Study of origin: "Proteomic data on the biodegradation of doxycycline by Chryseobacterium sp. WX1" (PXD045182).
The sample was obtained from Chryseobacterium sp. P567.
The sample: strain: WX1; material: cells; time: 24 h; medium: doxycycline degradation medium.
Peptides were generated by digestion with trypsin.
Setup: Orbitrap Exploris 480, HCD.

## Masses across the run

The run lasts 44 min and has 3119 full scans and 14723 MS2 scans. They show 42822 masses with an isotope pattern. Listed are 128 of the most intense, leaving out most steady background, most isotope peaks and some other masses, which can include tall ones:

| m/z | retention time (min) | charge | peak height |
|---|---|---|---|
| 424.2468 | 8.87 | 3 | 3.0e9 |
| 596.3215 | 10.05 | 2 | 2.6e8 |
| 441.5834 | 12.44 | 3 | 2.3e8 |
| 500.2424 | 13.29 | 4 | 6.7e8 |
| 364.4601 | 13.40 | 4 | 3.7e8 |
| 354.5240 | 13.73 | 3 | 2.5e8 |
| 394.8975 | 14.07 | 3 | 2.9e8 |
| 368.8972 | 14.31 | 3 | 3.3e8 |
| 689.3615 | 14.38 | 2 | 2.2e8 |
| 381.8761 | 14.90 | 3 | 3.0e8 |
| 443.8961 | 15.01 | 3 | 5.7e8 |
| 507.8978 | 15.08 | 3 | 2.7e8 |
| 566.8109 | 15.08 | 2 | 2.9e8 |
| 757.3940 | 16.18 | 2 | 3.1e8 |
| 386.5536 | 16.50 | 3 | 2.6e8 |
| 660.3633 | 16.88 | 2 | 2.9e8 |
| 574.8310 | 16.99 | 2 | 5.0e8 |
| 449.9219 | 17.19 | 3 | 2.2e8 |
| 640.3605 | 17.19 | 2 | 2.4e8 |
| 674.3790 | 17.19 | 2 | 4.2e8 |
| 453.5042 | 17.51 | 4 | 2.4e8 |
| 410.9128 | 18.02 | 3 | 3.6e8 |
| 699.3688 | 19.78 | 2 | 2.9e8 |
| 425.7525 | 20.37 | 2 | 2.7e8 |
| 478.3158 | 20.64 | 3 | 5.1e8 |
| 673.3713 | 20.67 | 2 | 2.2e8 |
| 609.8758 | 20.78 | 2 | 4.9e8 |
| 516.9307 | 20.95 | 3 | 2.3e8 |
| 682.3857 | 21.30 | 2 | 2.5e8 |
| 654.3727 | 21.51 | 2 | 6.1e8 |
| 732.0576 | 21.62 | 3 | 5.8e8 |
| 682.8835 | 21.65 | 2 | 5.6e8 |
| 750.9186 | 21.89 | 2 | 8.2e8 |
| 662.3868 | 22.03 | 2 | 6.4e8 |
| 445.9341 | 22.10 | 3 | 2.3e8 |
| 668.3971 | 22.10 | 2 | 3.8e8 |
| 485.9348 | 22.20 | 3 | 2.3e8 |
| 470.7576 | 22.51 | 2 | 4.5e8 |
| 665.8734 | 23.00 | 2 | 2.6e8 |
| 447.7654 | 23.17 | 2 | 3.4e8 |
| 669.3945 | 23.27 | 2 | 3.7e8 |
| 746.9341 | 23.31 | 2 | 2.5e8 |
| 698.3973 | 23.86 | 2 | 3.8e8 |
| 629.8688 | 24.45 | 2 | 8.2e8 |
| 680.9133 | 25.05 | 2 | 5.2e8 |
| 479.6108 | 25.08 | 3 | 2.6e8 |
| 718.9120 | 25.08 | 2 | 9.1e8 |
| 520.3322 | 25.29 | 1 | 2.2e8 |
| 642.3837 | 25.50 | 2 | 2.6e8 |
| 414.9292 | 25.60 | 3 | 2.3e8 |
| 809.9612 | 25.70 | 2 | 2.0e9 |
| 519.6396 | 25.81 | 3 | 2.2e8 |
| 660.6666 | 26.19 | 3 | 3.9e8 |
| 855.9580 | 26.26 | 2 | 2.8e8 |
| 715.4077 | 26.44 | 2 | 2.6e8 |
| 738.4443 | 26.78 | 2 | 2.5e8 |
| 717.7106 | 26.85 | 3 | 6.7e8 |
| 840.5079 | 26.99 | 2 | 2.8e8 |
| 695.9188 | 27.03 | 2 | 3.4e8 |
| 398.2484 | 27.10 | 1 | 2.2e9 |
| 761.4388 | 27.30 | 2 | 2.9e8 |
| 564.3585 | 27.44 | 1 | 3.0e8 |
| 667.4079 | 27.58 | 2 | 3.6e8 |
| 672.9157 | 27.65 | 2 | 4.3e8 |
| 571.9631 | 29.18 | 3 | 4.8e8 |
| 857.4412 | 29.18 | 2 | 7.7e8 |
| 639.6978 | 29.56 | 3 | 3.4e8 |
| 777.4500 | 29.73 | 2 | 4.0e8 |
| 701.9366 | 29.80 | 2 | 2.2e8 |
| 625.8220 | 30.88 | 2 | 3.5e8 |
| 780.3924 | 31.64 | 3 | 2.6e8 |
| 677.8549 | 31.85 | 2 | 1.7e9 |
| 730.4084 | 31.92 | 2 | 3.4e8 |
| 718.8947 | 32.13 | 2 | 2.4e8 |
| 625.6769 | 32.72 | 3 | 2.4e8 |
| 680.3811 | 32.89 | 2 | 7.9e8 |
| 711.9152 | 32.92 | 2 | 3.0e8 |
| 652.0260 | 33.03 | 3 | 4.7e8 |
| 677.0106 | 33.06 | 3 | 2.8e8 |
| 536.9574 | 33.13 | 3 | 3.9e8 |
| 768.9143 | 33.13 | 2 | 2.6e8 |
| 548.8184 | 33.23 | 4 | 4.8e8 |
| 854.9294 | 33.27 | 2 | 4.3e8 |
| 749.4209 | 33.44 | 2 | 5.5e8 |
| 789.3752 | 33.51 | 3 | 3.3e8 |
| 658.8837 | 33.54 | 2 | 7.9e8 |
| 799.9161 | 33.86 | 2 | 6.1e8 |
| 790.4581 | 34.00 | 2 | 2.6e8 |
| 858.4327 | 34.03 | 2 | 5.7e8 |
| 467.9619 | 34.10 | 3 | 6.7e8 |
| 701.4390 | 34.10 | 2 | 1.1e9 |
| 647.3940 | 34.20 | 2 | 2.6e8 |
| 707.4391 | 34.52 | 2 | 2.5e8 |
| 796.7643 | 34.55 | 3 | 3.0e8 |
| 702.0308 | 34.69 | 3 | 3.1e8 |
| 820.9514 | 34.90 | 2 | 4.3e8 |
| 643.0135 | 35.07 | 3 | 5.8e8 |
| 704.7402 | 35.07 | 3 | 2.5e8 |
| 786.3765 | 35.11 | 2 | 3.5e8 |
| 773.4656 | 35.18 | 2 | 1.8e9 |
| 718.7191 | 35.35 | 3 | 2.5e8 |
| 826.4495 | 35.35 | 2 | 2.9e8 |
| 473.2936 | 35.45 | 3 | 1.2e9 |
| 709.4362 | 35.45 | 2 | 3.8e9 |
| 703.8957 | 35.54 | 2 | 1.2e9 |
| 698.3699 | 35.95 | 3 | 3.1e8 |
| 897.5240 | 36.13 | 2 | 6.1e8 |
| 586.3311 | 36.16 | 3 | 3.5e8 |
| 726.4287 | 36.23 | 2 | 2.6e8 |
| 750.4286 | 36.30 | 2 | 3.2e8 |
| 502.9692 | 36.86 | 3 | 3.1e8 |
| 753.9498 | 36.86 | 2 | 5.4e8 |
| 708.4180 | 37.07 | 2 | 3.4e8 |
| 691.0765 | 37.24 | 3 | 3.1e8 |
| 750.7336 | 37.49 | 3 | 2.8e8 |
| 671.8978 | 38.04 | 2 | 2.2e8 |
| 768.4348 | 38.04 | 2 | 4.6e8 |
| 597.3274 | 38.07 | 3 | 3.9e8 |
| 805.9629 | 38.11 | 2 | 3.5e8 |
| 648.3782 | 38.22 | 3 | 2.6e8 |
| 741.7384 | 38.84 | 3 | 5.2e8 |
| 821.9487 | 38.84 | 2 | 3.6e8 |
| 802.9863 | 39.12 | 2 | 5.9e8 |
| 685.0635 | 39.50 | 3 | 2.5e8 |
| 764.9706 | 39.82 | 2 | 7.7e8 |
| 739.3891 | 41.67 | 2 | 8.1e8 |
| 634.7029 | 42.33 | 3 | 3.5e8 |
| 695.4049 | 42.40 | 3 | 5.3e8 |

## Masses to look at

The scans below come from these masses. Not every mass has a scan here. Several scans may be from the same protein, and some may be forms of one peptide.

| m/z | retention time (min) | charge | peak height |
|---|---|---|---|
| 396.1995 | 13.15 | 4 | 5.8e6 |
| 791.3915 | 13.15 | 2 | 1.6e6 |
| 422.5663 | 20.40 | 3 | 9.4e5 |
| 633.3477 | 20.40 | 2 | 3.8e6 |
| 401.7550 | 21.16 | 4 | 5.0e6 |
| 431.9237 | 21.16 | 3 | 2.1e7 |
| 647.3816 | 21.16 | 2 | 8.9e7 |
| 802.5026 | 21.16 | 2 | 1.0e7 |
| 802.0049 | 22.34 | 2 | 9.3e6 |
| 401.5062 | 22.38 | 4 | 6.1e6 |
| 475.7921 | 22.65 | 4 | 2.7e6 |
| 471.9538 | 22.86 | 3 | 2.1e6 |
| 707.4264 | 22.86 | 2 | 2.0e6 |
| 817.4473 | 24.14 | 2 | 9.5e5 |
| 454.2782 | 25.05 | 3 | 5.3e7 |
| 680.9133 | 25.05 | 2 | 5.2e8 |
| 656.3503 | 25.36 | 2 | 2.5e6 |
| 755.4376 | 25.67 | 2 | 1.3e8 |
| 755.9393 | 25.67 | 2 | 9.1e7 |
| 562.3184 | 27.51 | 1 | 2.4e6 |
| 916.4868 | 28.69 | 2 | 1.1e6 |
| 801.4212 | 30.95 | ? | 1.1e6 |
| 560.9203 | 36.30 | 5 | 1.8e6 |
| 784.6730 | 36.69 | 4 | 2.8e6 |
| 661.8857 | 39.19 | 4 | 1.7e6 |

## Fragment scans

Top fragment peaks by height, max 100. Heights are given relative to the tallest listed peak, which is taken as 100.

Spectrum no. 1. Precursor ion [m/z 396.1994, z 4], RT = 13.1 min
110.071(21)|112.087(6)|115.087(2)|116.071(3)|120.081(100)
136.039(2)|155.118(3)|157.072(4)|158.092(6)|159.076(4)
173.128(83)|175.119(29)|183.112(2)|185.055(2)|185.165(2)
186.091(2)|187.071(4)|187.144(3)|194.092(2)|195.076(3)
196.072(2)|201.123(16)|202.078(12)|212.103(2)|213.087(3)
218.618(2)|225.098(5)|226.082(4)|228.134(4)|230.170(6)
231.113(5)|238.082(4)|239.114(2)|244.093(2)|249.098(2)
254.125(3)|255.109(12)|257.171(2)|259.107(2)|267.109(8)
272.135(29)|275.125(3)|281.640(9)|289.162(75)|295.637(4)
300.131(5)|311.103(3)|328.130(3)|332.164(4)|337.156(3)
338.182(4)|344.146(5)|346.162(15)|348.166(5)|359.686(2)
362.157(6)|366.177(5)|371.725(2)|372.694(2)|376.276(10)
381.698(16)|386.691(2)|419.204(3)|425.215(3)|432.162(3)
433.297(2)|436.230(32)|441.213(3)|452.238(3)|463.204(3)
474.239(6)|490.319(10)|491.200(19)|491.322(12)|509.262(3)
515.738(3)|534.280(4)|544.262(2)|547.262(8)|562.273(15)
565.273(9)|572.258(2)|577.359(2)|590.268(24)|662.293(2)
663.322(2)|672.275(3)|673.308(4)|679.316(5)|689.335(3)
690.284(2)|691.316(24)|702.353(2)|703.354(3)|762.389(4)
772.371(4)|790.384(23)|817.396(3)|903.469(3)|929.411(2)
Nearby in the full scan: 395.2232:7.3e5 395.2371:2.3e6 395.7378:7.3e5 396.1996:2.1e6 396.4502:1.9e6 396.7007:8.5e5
Hits:
  TVSHHEVINEFNR (prob. 0.99)
Ion assignments:
120.081: Imm-F
173.128: a2
289.162: y2
436.230: y3
272.135: y2-NH3
175.119: y1
691.316: b6
790.384: b7
110.071: Imm-H
491.200: SHHE internal
201.123: b2
346.162: b6(2+)
562.273: b5
281.640: b5(2+)
565.273: y4
547.262: y4-H2O
267.109: HE internal
112.087: Imm-R-NH3
362.157: SHH internal
158.092: y1-NH3
231.113: b6(3+)
225.098: SH internal
366.177: HEV internal
348.166: HEV-H2O internal
679.316: y5
344.146: SHH-H2O internal
772.371: b7-H2O
762.389: a7
534.280: a5
673.308: b6-H2O
228.134: IN internal
226.082: NE-H2O internal
419.204: y3-NH3
903.469: b8
452.238: b8(2+)
337.156: b6-H2O(2+)
425.215: b4
275.125: HH internal
509.262: b9(2+)
662.293: y5-NH3
244.093: NE internal
183.112: b2-H2O
249.098: HE-H2O internal
218.618: y3(2+)
663.322: a6
544.262: b5-H2O
386.691: b7-H2O(2+)
239.114: HE-CO internal

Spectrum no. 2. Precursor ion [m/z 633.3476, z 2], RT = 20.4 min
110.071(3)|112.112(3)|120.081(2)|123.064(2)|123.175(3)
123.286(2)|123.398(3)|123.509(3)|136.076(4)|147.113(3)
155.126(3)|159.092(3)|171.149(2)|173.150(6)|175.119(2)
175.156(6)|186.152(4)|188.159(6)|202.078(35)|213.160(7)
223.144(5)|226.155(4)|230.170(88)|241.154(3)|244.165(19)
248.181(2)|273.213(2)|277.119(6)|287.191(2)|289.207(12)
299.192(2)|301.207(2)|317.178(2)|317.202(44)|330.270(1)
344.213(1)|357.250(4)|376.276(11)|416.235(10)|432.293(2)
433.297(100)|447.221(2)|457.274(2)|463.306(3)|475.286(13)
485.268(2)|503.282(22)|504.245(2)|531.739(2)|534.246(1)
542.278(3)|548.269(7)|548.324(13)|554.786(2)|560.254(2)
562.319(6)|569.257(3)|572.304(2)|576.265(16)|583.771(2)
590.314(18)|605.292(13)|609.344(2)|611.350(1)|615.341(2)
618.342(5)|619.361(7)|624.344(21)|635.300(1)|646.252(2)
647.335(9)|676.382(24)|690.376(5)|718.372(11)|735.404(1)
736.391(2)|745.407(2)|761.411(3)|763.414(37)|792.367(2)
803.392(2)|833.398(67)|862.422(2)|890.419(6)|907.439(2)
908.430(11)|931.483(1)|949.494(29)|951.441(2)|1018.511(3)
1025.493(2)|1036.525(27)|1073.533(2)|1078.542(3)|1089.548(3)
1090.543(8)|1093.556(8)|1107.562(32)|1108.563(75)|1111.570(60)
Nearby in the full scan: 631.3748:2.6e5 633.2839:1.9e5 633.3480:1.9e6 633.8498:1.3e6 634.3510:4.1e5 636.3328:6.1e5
Hits:
  [+229.1629]-SWSGADGK[+229.1629] (prob. 0.99)
Ion assignments:
433.297: y2
230.170: tag ion
833.398: b6
317.202: b1
763.414: y6
949.494: y7
676.382: y5
503.282: b2
624.344: precursor-H2O(2+)
590.314: b3
548.324: y3
475.286: a2
289.207: a1
718.372: b5
376.276: y1
647.335: b4
619.361: y4
562.319: a3
890.419: b7
690.376: a5
159.092: Imm-W
485.268: b2-H2O
572.304: b3-H2O
745.407: y6-H2O
862.422: a7
931.483: y7-H2O

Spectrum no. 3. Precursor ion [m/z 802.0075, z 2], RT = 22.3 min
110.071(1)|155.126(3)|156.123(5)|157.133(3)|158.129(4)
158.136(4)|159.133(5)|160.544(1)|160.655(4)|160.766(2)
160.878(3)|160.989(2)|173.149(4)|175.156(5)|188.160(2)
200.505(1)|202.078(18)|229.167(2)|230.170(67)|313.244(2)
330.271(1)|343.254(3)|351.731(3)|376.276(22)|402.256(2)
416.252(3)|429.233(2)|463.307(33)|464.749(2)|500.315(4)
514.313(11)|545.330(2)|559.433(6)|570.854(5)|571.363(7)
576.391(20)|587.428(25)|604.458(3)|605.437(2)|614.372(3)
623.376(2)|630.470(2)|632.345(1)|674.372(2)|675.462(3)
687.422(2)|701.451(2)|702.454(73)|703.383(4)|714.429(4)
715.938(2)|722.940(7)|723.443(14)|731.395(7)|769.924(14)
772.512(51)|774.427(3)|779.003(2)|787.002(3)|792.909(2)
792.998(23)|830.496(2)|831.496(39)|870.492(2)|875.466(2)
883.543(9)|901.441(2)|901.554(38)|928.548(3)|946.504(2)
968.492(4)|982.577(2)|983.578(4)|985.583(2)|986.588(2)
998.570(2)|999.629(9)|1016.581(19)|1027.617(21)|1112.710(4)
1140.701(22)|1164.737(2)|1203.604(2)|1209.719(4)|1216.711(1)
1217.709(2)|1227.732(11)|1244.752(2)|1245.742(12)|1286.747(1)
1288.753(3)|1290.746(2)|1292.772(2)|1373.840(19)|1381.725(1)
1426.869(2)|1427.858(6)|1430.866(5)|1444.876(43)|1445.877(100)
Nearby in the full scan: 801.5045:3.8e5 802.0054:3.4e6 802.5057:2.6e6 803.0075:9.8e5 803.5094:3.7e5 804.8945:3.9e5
Hits:
  [+229.1629]-K[+229.1629]DEPVISK[+229.1629] (prob. 0.99)
Ion assignments:
702.454: b2
230.170: tag ion
772.512: y5
831.496: b3
901.554: y6
463.307: y2
587.428: b1
792.998: precursor-H2O(2+)
1140.701: b6
376.276: y1
1027.617: b5
576.391: y3
1016.581: y7
514.313: b5(2+)
1227.732: b7
999.629: a5
883.543: y6-H2O
559.433: a1
570.854: b6(2+)
1112.710: a6
1209.719: b7-H2O
614.372: b7(2+)
928.548: b4
675.462: y4
998.570: y7-H2O

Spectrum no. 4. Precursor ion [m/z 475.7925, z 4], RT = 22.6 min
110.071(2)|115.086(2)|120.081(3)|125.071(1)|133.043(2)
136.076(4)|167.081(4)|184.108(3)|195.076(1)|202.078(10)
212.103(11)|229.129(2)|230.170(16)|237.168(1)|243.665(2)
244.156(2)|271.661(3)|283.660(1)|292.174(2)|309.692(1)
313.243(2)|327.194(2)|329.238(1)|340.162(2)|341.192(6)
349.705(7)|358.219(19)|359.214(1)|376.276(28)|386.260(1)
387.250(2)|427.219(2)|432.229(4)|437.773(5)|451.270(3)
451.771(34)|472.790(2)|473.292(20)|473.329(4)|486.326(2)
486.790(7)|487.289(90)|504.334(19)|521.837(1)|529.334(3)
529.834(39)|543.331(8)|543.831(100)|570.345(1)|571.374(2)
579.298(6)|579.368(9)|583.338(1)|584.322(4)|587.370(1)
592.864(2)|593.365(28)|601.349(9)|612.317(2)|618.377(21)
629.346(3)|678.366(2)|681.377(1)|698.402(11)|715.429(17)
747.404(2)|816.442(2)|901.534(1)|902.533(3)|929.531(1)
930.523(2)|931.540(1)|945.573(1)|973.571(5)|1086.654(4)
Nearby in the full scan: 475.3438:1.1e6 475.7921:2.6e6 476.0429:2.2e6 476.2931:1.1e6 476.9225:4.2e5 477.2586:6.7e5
Hits:
  [+229.1629]-EK[+229.1629]GEALVPNQK[+229.1629] (prob. 0.99)
Ion assignments:
543.831: b6(2+)
487.289: b5(2+)
451.771: b4(2+)
376.276: y1
593.365: b7(2+)
618.377: y3
358.219: y4(2+)
504.334: y2
715.429: y4
230.170: tag ion
698.402: y4-NH3
212.103: PN internal
601.349: y3-NH3
349.705: y4-NH3(2+)
973.571: b5
1086.654: b6
184.108: PN-CO internal
902.533: b4
486.326: y2-H2O
387.250: b3(2+)
340.162: PNQ internal
244.156: y2-NH3(2+)
309.692: y3(2+)
359.214: b1
945.573: a5

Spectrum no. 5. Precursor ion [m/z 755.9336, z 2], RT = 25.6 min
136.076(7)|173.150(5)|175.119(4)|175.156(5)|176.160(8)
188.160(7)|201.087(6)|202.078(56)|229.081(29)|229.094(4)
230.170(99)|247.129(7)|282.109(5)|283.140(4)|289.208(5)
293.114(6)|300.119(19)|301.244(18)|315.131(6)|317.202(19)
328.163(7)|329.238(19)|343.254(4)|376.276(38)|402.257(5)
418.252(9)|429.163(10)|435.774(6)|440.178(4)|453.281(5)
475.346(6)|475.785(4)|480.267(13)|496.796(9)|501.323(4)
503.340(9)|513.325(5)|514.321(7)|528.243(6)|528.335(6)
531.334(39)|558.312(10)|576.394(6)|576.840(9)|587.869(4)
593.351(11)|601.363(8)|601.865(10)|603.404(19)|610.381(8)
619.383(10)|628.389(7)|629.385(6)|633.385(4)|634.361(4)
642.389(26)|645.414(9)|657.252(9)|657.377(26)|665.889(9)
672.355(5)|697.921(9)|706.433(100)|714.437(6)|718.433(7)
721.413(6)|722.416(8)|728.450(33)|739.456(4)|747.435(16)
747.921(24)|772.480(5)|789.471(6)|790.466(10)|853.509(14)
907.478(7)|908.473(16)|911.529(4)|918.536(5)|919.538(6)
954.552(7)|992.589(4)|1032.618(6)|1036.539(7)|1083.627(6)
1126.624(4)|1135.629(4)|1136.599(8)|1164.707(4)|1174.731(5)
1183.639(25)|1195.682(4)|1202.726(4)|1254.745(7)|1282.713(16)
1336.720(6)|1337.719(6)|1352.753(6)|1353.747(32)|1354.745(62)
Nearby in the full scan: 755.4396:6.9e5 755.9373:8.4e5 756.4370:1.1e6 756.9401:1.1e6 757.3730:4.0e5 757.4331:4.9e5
Hits:
  [+229.1629]-SYLQADGAVK[+229.1629] as its M+1 isotope (prob. 0.85)
Ion assignments:
230.170: tag ion
376.276: y1
603.404: y4
317.202: b1
480.267: b2
593.351: b3
722.416: b4 M+1
907.478: b6
136.076: Imm-Y
718.433: y5
789.471: y6
475.346: y2
721.413: b4
289.208: a1

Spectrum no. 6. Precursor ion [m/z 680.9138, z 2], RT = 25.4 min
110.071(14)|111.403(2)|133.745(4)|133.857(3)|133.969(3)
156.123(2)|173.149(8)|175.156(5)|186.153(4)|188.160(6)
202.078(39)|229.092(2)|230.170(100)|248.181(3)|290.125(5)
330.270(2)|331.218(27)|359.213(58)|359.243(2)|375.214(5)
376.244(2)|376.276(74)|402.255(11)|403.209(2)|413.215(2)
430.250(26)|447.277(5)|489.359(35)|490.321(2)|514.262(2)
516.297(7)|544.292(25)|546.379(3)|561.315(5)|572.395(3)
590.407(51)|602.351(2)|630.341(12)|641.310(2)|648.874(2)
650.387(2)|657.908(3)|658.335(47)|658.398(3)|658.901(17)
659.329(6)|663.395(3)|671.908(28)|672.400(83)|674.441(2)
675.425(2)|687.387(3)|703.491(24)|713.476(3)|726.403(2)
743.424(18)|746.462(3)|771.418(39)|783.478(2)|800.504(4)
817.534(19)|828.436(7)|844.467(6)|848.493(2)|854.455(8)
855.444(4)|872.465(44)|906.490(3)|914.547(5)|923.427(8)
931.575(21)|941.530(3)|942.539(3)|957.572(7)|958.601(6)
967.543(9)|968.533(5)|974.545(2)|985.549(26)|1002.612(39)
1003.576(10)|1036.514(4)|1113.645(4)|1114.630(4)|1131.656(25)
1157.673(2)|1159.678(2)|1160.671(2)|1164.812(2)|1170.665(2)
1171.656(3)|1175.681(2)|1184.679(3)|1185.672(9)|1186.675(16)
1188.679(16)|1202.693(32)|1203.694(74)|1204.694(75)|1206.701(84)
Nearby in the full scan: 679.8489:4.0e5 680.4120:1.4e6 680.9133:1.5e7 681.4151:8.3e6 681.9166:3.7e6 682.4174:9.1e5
Hits:
  [+229.1629]-EANNLTLK[+229.1629] (prob. 0.98)
Ion assignments:
230.170: tag ion
672.400: precursor-NH3(2+)
376.276: y1
359.213: b1
590.407: y3
658.335: b4
872.465: b6
771.418: b5
1002.612: y7
489.359: y2
671.908: precursor-H2O(2+)
331.218: a1
985.549: b7
430.250: b2
544.292: b3
703.491: y4
931.575: y6
817.534: y5
743.424: a5
630.341: a4
402.255: a2
967.543: b7-H2O
854.455: b6-H2O
516.297: a3
844.467: a6
968.533: b7-NH3
914.547: y6-NH3
800.504: y5-NH3
855.444: b6-NH3
572.395: y3-H2O
413.215: ANNL internal
229.092: NN internal
641.310: b4-NH3

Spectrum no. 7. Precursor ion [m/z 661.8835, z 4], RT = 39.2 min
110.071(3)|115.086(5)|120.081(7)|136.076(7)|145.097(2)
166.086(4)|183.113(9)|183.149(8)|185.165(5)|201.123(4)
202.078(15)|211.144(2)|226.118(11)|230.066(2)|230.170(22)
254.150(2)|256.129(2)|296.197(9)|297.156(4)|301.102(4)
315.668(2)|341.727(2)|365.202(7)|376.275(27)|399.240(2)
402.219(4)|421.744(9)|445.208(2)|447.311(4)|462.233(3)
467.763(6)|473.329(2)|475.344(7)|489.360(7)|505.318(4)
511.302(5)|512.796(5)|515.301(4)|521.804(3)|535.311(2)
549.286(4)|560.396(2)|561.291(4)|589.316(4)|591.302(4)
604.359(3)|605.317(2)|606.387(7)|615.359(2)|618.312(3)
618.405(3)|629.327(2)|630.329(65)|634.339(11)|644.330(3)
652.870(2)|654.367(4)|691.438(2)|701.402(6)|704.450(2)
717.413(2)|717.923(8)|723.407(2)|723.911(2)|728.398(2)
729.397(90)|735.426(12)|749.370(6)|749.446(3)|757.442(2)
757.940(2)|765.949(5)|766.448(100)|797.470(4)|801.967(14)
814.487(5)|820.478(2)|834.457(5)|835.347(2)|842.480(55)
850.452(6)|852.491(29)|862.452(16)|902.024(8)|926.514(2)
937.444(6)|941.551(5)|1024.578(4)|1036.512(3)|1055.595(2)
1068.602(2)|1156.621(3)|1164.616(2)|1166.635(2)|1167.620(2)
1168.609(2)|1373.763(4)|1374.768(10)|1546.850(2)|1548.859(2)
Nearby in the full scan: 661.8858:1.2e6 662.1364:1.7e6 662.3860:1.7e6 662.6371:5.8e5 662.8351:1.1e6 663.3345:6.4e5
Hits:
  [+229.1629]-GDIDVLVTAPINK[+229.1629]DEMVK[+229.1629] (prob. 0.99)
Ion assignments:
766.448: y9(2+)
729.397: b5
630.329: b4
842.480: b6
852.491: y11(2+)
376.275: y1
230.170: tag ion
801.967: y10(2+)
735.426: y4
183.113: VT-H2O internal
183.149: PI-CO internal
902.024: y12(2+)
717.923: y8(2+)
606.387: y3
475.344: y2
701.402: a5
850.452: y5
941.551: b7
511.302: y9(3+)
814.487: a6
402.219: b2
515.301: b3
201.123: VT internal
797.470: PINK[+229.1629]D internal
1024.578: b8-H2O
604.359: y6(2+)
926.514: PINK[+229.1629]DE internal
211.144: PI internal
757.940: y9-NH3(2+)
757.442: y9-H2O(2+)
652.870: y7-NH3(2+)
717.413: y4-H2O

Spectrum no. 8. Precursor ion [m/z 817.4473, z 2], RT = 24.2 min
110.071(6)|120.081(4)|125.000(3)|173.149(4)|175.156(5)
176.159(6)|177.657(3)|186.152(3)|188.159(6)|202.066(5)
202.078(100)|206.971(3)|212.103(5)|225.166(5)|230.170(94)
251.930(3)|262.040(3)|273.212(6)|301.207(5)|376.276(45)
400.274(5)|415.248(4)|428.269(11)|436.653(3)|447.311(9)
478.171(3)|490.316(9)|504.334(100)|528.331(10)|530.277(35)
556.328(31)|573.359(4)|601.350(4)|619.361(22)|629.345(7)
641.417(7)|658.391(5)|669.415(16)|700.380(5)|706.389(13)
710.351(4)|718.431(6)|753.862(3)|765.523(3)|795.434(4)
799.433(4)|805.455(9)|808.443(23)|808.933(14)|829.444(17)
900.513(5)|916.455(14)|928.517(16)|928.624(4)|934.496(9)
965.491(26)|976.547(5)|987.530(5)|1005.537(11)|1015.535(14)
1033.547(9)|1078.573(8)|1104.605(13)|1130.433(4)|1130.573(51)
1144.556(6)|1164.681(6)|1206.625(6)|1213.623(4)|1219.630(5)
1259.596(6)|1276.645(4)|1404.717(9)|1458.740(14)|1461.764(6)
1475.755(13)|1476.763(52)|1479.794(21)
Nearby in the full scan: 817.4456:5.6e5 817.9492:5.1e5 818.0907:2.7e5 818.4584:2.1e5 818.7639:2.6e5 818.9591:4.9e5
Hits:
  [+229.1629]-ANDVASQ[+0.9840]VQ[+0.9840]NK[+229.1629] (prob. 0.98)
Ion assignments:
230.170: tag ion
376.276: y1
530.277: b3
808.443: precursor-H2O(2+)
619.361: y3
808.933: precursor-NH3(2+)
916.455: b7
1015.535: b8
1104.605: y8
1005.537: y7
490.316: y2
934.496: y6
629.345: b4
273.212: a1
718.431: y4
1144.556: b9
301.207: b1
987.530: y7-H2O
700.380: b5
1219.630: y9
601.350: y3-H2O
415.248: b2

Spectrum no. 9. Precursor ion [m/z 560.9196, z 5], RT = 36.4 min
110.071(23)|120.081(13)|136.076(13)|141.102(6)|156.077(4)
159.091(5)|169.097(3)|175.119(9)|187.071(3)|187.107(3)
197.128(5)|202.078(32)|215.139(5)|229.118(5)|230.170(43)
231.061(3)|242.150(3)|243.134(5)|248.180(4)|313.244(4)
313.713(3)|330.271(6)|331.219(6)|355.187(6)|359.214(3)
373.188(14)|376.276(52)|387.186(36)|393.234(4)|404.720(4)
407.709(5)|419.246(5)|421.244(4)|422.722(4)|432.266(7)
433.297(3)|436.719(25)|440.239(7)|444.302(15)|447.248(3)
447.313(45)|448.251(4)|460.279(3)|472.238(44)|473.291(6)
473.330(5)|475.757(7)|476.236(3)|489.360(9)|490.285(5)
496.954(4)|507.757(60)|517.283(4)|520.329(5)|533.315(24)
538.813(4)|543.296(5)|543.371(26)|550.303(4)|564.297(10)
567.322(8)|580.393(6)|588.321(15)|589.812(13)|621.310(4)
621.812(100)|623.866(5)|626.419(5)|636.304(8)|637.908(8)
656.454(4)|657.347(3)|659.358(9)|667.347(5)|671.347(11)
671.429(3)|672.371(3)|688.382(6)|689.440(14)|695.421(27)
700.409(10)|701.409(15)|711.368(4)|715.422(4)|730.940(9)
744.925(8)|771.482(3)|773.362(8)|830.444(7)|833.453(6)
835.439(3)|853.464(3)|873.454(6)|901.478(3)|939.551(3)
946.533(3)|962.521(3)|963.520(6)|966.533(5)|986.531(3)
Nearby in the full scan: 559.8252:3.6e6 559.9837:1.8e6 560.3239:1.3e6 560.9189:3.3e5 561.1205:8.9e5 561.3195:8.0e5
Hits:
  [+229.1629]-TLVIDDGQQILEIGHGNAAHLK[+229.1629] (prob. 0.99)
Ion assignments:
376.276: y1
230.170: tag ion
543.371: b3
110.071: Imm-H
444.302: b2
489.360: y2
567.322: y9(2+)
744.925: y12(2+)
331.219: b1
688.382: y11(2+)
623.866: y10(2+)
626.419: y3
656.454: b4
496.954: y12(3+)
538.813: y8(2+)
939.551: y7
313.713: y3(2+)
771.482: b5

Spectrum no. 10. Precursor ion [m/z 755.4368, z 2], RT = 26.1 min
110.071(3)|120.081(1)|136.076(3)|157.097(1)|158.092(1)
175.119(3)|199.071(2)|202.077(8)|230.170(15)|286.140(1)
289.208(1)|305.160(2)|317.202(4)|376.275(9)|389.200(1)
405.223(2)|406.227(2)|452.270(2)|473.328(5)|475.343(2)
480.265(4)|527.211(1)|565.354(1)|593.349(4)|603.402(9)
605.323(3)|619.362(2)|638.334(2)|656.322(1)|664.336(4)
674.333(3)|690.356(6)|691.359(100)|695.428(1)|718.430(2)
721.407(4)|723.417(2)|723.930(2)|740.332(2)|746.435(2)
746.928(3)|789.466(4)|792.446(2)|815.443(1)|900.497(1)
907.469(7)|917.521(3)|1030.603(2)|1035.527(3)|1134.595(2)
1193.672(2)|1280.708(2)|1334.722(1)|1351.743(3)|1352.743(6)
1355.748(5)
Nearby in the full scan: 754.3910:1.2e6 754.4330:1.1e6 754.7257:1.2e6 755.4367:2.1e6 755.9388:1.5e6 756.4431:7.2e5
Hits:
  [+229.1629]-SYLQADGAVK[+229.1629] (prob. 0.99)
Ion assignments:
230.170: tag ion
603.402: y4
376.275: y1
907.469: b6
721.407: b4
480.265: b2
593.349: b3
317.202: b1
789.466: y6
136.076: Imm-Y
746.928: precursor-NH3(2+)
1035.527: b8
917.521: y7
475.343: y2
1030.603: y8
1134.595: b9
746.435: precursor-H2O(2+)
718.430: y5
452.270: a2
1193.672: y9
792.446: b5
565.354: a3
289.208: a1
900.497: y7-NH3

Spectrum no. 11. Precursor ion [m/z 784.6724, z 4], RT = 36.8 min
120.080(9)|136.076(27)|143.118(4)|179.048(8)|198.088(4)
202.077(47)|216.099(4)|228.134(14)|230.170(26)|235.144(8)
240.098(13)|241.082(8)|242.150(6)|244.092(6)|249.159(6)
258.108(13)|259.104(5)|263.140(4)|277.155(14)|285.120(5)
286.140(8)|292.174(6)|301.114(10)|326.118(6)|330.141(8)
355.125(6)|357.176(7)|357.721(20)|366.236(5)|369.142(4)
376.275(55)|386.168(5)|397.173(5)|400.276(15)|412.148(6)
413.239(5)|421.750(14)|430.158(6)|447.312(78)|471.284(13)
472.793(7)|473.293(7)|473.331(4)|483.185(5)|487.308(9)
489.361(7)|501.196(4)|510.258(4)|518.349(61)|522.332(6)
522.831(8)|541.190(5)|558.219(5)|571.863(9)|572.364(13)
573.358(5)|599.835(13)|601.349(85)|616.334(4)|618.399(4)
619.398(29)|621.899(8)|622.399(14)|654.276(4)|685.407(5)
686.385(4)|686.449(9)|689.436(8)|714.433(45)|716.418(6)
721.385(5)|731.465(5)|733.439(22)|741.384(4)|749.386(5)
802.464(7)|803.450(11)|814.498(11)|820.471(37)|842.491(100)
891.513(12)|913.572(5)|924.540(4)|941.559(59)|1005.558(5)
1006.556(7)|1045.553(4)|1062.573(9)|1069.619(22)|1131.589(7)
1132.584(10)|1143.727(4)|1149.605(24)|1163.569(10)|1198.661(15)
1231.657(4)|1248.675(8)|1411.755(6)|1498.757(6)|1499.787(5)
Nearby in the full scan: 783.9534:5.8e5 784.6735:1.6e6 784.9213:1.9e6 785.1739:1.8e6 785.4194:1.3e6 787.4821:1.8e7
Hits:
  [+229.1629]-GISNLQVQEQDGILYVSGNASNTAAK[+229.1629] (prob. 0.99)
Ion assignments:
842.491: b6
601.349: b4
447.312: y2
518.349: y3
941.559: b7
376.275: y1
714.433: b5
820.471: y6
619.398: y4
136.076: Imm-Y
230.170: tag ion
1149.605: y10
1069.619: b8
733.439: y5
1198.661: b9
400.276: b2
228.134: NL internal
277.155: LY internal
258.108: QE internal
240.098: QE-H2O internal
891.513: y7
814.498: a6
803.450: y6-NH3
1132.584: y10-NH3
301.114: QDG internal
1062.573: y9
487.308: b3
286.140: DGI internal
235.144: YV-CO internal
1248.675: y11
330.141: SGNA internal
802.464: y6-H2O
357.176: VQE internal
1131.589: y10-H2O
716.418: y5-NH3
249.159: LY-CO internal
242.150: LQ internal
1498.757: b12
244.092: QD internal
430.158: EQDG internal
259.104: SGN internal
913.572: a7
386.168: QEQ internal
1005.558: y8
573.358: a4
1231.657: y11-NH3
198.088: NT-H2O internal
1045.553: y9-NH3
924.540: b7-NH3
216.099: NT internal
501.196: QEQD internal
263.140: YV internal

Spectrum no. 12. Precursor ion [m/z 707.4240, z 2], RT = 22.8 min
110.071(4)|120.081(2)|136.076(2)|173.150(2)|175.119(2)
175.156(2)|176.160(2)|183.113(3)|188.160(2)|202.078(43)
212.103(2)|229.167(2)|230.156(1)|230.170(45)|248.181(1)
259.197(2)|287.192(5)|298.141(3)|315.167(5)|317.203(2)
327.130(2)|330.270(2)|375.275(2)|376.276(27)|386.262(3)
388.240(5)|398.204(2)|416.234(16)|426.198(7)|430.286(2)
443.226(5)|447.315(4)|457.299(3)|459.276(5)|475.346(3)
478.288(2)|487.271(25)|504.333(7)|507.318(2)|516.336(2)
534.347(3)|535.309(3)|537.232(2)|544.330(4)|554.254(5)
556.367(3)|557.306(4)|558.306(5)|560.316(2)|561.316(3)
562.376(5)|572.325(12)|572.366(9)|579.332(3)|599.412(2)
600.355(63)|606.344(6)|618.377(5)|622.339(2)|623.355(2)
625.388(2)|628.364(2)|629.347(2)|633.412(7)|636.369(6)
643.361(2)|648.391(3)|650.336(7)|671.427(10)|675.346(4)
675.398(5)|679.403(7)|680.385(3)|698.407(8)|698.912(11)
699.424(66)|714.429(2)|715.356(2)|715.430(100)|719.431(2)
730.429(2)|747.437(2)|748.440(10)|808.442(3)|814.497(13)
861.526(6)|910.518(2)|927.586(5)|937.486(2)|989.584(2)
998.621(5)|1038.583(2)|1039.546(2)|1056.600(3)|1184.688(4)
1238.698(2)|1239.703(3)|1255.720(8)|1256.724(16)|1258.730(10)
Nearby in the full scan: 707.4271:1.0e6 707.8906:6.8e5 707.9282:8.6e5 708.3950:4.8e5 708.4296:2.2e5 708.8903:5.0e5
Against scan 4, this peptide measures about 486.31 Da lighter. Shared peaks include that scan's y1, y2, y3 and y4. Moved by the same mass: scan 4's b4 to 416.234 (b2 here), b5 to 487.271 (b3 here), b6 to 600.355 (b4 here).
Hits:
  [+229.1629]-GEALVPNQK[+229.1629] (prob. 0.99)
Ion assignments:
715.430: y4
699.424: b5
600.355: b4
230.170: tag ion
376.276: y1
487.271: b3
416.234: b2
814.497: y5
698.912: precursor-NH3(2+)
671.427: a5
698.407: y4-NH3
504.333: y2
287.192: b1
618.377: y3
998.621: y7
388.240: a2
459.276: a3
927.586: y6
910.518: b7
1038.583: b8
259.197: a1
212.103: PN internal

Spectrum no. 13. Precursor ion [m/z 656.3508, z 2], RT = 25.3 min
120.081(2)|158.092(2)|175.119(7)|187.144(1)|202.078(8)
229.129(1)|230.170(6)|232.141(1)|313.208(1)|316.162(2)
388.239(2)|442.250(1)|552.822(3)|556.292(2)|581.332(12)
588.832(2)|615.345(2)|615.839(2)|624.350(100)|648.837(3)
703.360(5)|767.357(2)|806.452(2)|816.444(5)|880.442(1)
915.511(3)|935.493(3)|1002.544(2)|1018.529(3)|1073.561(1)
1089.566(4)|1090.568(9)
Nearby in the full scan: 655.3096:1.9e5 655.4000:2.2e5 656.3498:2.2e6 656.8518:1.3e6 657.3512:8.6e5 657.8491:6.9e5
Hits:
  [+229.1629]-M[+15.9949]ENFIVSAR (prob. 0.90)
Ion assignments:
624.350: precursor-CH4SO(2+)
175.119: y1
230.170: tag ion
703.360: b4-CH4SO
816.444: b5-CH4SO
935.493: y8
915.511: b6-CH4SO
556.292: b3-CH4SO
806.452: y7
1002.544: b7-CH4SO
767.357: b4
158.092: y1-NH3
316.162: y3-NH3
120.081: Imm-F
880.442: b5
442.250: b2-CH4SO
229.129: y2-NH3

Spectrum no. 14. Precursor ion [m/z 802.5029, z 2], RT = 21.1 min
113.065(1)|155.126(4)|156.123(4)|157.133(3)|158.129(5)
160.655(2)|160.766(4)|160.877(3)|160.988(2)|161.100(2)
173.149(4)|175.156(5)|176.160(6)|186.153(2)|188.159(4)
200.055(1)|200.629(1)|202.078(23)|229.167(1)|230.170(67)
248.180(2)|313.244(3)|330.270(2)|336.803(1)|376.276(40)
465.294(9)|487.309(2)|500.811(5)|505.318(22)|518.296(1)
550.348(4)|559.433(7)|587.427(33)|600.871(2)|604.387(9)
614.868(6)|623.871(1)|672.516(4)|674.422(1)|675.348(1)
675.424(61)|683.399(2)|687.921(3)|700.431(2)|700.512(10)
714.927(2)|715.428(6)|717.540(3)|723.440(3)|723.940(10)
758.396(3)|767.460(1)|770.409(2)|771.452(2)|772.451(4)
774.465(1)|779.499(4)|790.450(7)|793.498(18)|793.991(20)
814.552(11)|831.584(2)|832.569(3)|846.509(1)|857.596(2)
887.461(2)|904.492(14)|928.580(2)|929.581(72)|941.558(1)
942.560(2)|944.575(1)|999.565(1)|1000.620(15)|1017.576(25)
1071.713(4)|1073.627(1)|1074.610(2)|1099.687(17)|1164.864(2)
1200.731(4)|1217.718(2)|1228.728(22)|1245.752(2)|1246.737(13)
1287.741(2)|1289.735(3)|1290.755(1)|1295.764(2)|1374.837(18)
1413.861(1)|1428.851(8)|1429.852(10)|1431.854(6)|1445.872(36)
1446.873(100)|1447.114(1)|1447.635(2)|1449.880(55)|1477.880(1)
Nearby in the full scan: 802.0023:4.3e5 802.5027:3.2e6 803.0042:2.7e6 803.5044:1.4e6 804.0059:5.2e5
Hits:
  [+229.1629]-K[+229.1629]LNDAVEK[+229.1629] (prob. 0.99)
Ion assignments:
929.581: b4
230.170: tag ion
675.424: y4
376.276: y1
587.427: b1
1017.576: y7
1228.728: b7
505.318: y2
793.991: precursor-NH3(2+)
793.498: precursor-H2O(2+)
1099.687: b6
1000.620: b5
904.492: y6
814.552: b3
700.512: b2
604.387: y3
465.294: b4(2+)
790.450: y5
559.433: a1
614.868: b7(2+)
500.811: b5(2+)
1200.731: a7
550.348: b6(2+)
672.516: a2
487.309: y2-H2O
887.461: y6-NH3
999.565: y7-H2O

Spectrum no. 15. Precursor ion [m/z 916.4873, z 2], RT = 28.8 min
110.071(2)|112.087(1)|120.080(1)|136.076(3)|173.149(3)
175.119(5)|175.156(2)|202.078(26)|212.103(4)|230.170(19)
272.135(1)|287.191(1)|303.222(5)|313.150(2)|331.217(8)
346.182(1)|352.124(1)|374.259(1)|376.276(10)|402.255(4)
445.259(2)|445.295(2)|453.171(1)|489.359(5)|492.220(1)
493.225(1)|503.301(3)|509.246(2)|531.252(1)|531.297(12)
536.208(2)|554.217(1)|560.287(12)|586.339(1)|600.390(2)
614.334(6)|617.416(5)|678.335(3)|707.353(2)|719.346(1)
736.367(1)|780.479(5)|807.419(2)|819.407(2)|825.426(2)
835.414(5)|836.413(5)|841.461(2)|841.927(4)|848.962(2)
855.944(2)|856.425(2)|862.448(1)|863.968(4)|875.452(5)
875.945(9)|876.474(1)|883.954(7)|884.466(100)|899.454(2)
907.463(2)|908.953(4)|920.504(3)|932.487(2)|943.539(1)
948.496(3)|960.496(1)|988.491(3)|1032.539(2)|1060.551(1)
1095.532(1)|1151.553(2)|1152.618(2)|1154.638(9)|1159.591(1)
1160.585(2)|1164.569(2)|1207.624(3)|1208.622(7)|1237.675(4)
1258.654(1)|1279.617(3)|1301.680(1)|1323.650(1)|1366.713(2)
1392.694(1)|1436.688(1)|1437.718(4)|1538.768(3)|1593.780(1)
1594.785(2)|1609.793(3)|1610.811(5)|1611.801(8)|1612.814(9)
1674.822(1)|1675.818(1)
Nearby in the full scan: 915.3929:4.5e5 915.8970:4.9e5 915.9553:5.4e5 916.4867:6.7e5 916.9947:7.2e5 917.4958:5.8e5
Hits:
  [+229.1629]-TAEM[+15.9949]PNYYQLK[+229.1629] (prob. 0.98)
Ion assignments:
230.170: tag ion
531.297: b3
376.276: y1
1154.638: y7
331.217: b1
614.334: b4-CH4SO
489.359: y2
303.222: a1
780.479: y4
617.416: y3
1237.675: y8-CH4SO
402.255: b2
136.076: Imm-Y
678.335: b4
503.301: a3
988.491: b7-CH4SO
1279.617: b9-CH4SO
825.426: b6-CH4SO
707.353: y9-NH3(2+)
1151.553: b8-CH4SO
1366.713: y9-CH4SO
600.390: y3-NH3
943.539: y5
1392.694: b10-CH4SO
374.259: a2
1301.680: y8

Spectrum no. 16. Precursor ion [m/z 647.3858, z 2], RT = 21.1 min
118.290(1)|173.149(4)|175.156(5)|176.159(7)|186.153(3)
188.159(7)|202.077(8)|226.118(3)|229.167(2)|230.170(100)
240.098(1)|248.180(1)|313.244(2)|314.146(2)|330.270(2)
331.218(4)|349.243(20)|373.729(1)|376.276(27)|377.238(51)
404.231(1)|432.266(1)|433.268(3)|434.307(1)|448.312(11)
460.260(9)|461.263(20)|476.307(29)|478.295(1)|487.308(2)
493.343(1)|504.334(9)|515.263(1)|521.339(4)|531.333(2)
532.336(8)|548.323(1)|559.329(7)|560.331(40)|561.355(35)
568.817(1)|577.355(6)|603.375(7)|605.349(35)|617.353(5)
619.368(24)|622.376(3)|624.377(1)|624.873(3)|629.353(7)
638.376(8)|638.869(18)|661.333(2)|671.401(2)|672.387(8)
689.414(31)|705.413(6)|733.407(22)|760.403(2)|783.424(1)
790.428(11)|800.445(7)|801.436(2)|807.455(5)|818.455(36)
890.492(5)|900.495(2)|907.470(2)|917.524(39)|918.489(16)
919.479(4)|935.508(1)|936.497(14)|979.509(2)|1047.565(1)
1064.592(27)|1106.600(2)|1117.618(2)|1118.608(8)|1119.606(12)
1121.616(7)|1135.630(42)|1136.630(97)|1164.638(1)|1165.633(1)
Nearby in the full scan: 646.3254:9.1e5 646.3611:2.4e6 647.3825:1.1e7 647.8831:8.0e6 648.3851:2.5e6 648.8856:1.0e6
Hits:
  [+229.1629]-FVEQGQK[+229.1629] (prob. 0.90)
Ion assignments:
230.170: tag ion
377.238: b1
917.524: y6
818.455: y5
605.349: b3
561.355: y3
689.414: y4
476.307: b2
376.276: y1
733.407: b4
349.243: a1
638.869: precursor-NH3(2+)
918.489: b6
448.312: a2
790.428: b5
504.334: y2
638.376: precursor-H2O(2+)
672.387: y4-NH3
800.445: y5-H2O
577.355: a3
705.413: a4
890.492: a6
671.401: y4-H2O
487.308: y2-NH3
801.436: y5-NH3
314.146: QGQ internal

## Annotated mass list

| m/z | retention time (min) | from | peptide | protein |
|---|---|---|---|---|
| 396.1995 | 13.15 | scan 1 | TVSHHEVINEFNR | 3-hydroxy-3-methylglutaryl coenzyme A reductase (A0A411DKI6) |
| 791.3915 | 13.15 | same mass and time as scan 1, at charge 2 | TVSHHEVINEFNR | 3-hydroxy-3-methylglutaryl coenzyme A reductase (A0A411DKI6) |
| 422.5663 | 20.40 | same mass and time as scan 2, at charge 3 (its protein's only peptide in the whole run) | [+229.1629]-SWSGADGK[+229.1629] | thyA (rests on one peptide) |
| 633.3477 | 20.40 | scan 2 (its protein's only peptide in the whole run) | [+229.1629]-SWSGADGK[+229.1629] | thyA (rests on one peptide) |
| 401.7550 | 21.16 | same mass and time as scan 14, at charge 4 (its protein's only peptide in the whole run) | [+229.1629]-K[+229.1629]LNDAVEK[+229.1629] | OmpH family outer membrane protein (A0A1Z3W5B4) (rests on one peptide) |
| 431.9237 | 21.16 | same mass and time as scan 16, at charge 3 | [+229.1629]-FVEQGQK[+229.1629] | dnaX |
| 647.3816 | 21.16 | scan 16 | [+229.1629]-FVEQGQK[+229.1629] | dnaX |
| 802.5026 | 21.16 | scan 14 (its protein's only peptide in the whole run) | [+229.1629]-K[+229.1629]LNDAVEK[+229.1629] | OmpH family outer membrane protein (A0A1Z3W5B4) (rests on one peptide) |
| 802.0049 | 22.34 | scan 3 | [+229.1629]-K[+229.1629]DEPVISK[+229.1629] | htpG |
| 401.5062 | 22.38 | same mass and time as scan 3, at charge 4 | [+229.1629]-K[+229.1629]DEPVISK[+229.1629] | htpG |
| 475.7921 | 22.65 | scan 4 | [+229.1629]-EK[+229.1629]GEALVPNQK[+229.1629] | CocE/NonD family hydrolase (A0A411DJI7) |
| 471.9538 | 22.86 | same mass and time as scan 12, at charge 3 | [+229.1629]-GEALVPNQK[+229.1629] | CocE/NonD family hydrolase (A0A411DJI7) |
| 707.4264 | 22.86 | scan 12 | [+229.1629]-GEALVPNQK[+229.1629] | CocE/NonD family hydrolase (A0A411DJI7) |
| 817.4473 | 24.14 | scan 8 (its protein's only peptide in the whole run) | [+229.1629]-ANDVASQ[+0.9840]VQ[+0.9840]NK[+229.1629] | YtxH domain-containing protein (A0A1Z3W0W3) (rests on one peptide) |
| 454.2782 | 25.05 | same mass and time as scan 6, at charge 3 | [+229.1629]-EANNLTLK[+229.1629] | Glucokinase (A0A411DQJ4) |
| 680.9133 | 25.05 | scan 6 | [+229.1629]-EANNLTLK[+229.1629] | Glucokinase (A0A411DQJ4) |
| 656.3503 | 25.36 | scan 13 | [+229.1629]-M[+15.9949]ENFIVSAR | dnaX |
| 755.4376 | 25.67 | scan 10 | [+229.1629]-SYLQADGAVK[+229.1629] | htpG |
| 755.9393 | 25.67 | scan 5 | [+229.1629]-SYLQADGAVK[+229.1629] as its M+1 isotope | htpG |
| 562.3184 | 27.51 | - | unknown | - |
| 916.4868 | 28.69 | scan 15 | [+229.1629]-TAEM[+15.9949]PNYYQLK[+229.1629] | 3-hydroxy-3-methylglutaryl coenzyme A reductase (A0A411DKI6) |
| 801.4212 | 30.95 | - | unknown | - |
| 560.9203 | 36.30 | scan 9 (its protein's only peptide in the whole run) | [+229.1629]-TLVIDDGQQILEIGHGNAAHLK[+229.1629] | Class I SAM-dependent methyltransferase (A0A411DLR3) (rests on one peptide) |
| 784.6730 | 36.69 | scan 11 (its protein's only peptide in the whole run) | [+229.1629]-GISNLQVQEQDGILYVSGNASNTAAK[+229.1629] | SH3 domain-containing protein (A0A411DJK0) (rests on one peptide) |
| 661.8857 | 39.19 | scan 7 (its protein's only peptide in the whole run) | [+229.1629]-GDIDVLVTAPINK[+229.1629]DEMVK[+229.1629] | pdxA (rests on one peptide) |

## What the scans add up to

- Scans 1 and 15: 2 peptides of 3-hydroxy-3-methylglutaryl coenzyme A reductase (EU348_06450, A0A411DKI6, Chryseobacterium indologenes). These scans cover residues 169-179 and 426-438 of its 442 residues.
- Scans 3, 5 and 10: 2 peptides of Chaperone protein HtpG (htpG, A0A411DU22, Chryseobacterium indologenes). These scans cover residues 340-349 and 496-503 of its 630 residues.
- Scans 4 and 12: 2 peptides of CocE/NonD family hydrolase (EU348_04825, A0A411DJI7, Chryseobacterium indologenes). These scans cover residues 539-549 of its 619 residues.
- Scans 13 and 16: 2 peptides of DNA polymerase III subunit gamma/tau (dnaX, A0A1Z3VZI7, Chryseobacterium indologenes). These scans cover residues 1-9 and 303-309 of its 361 residues.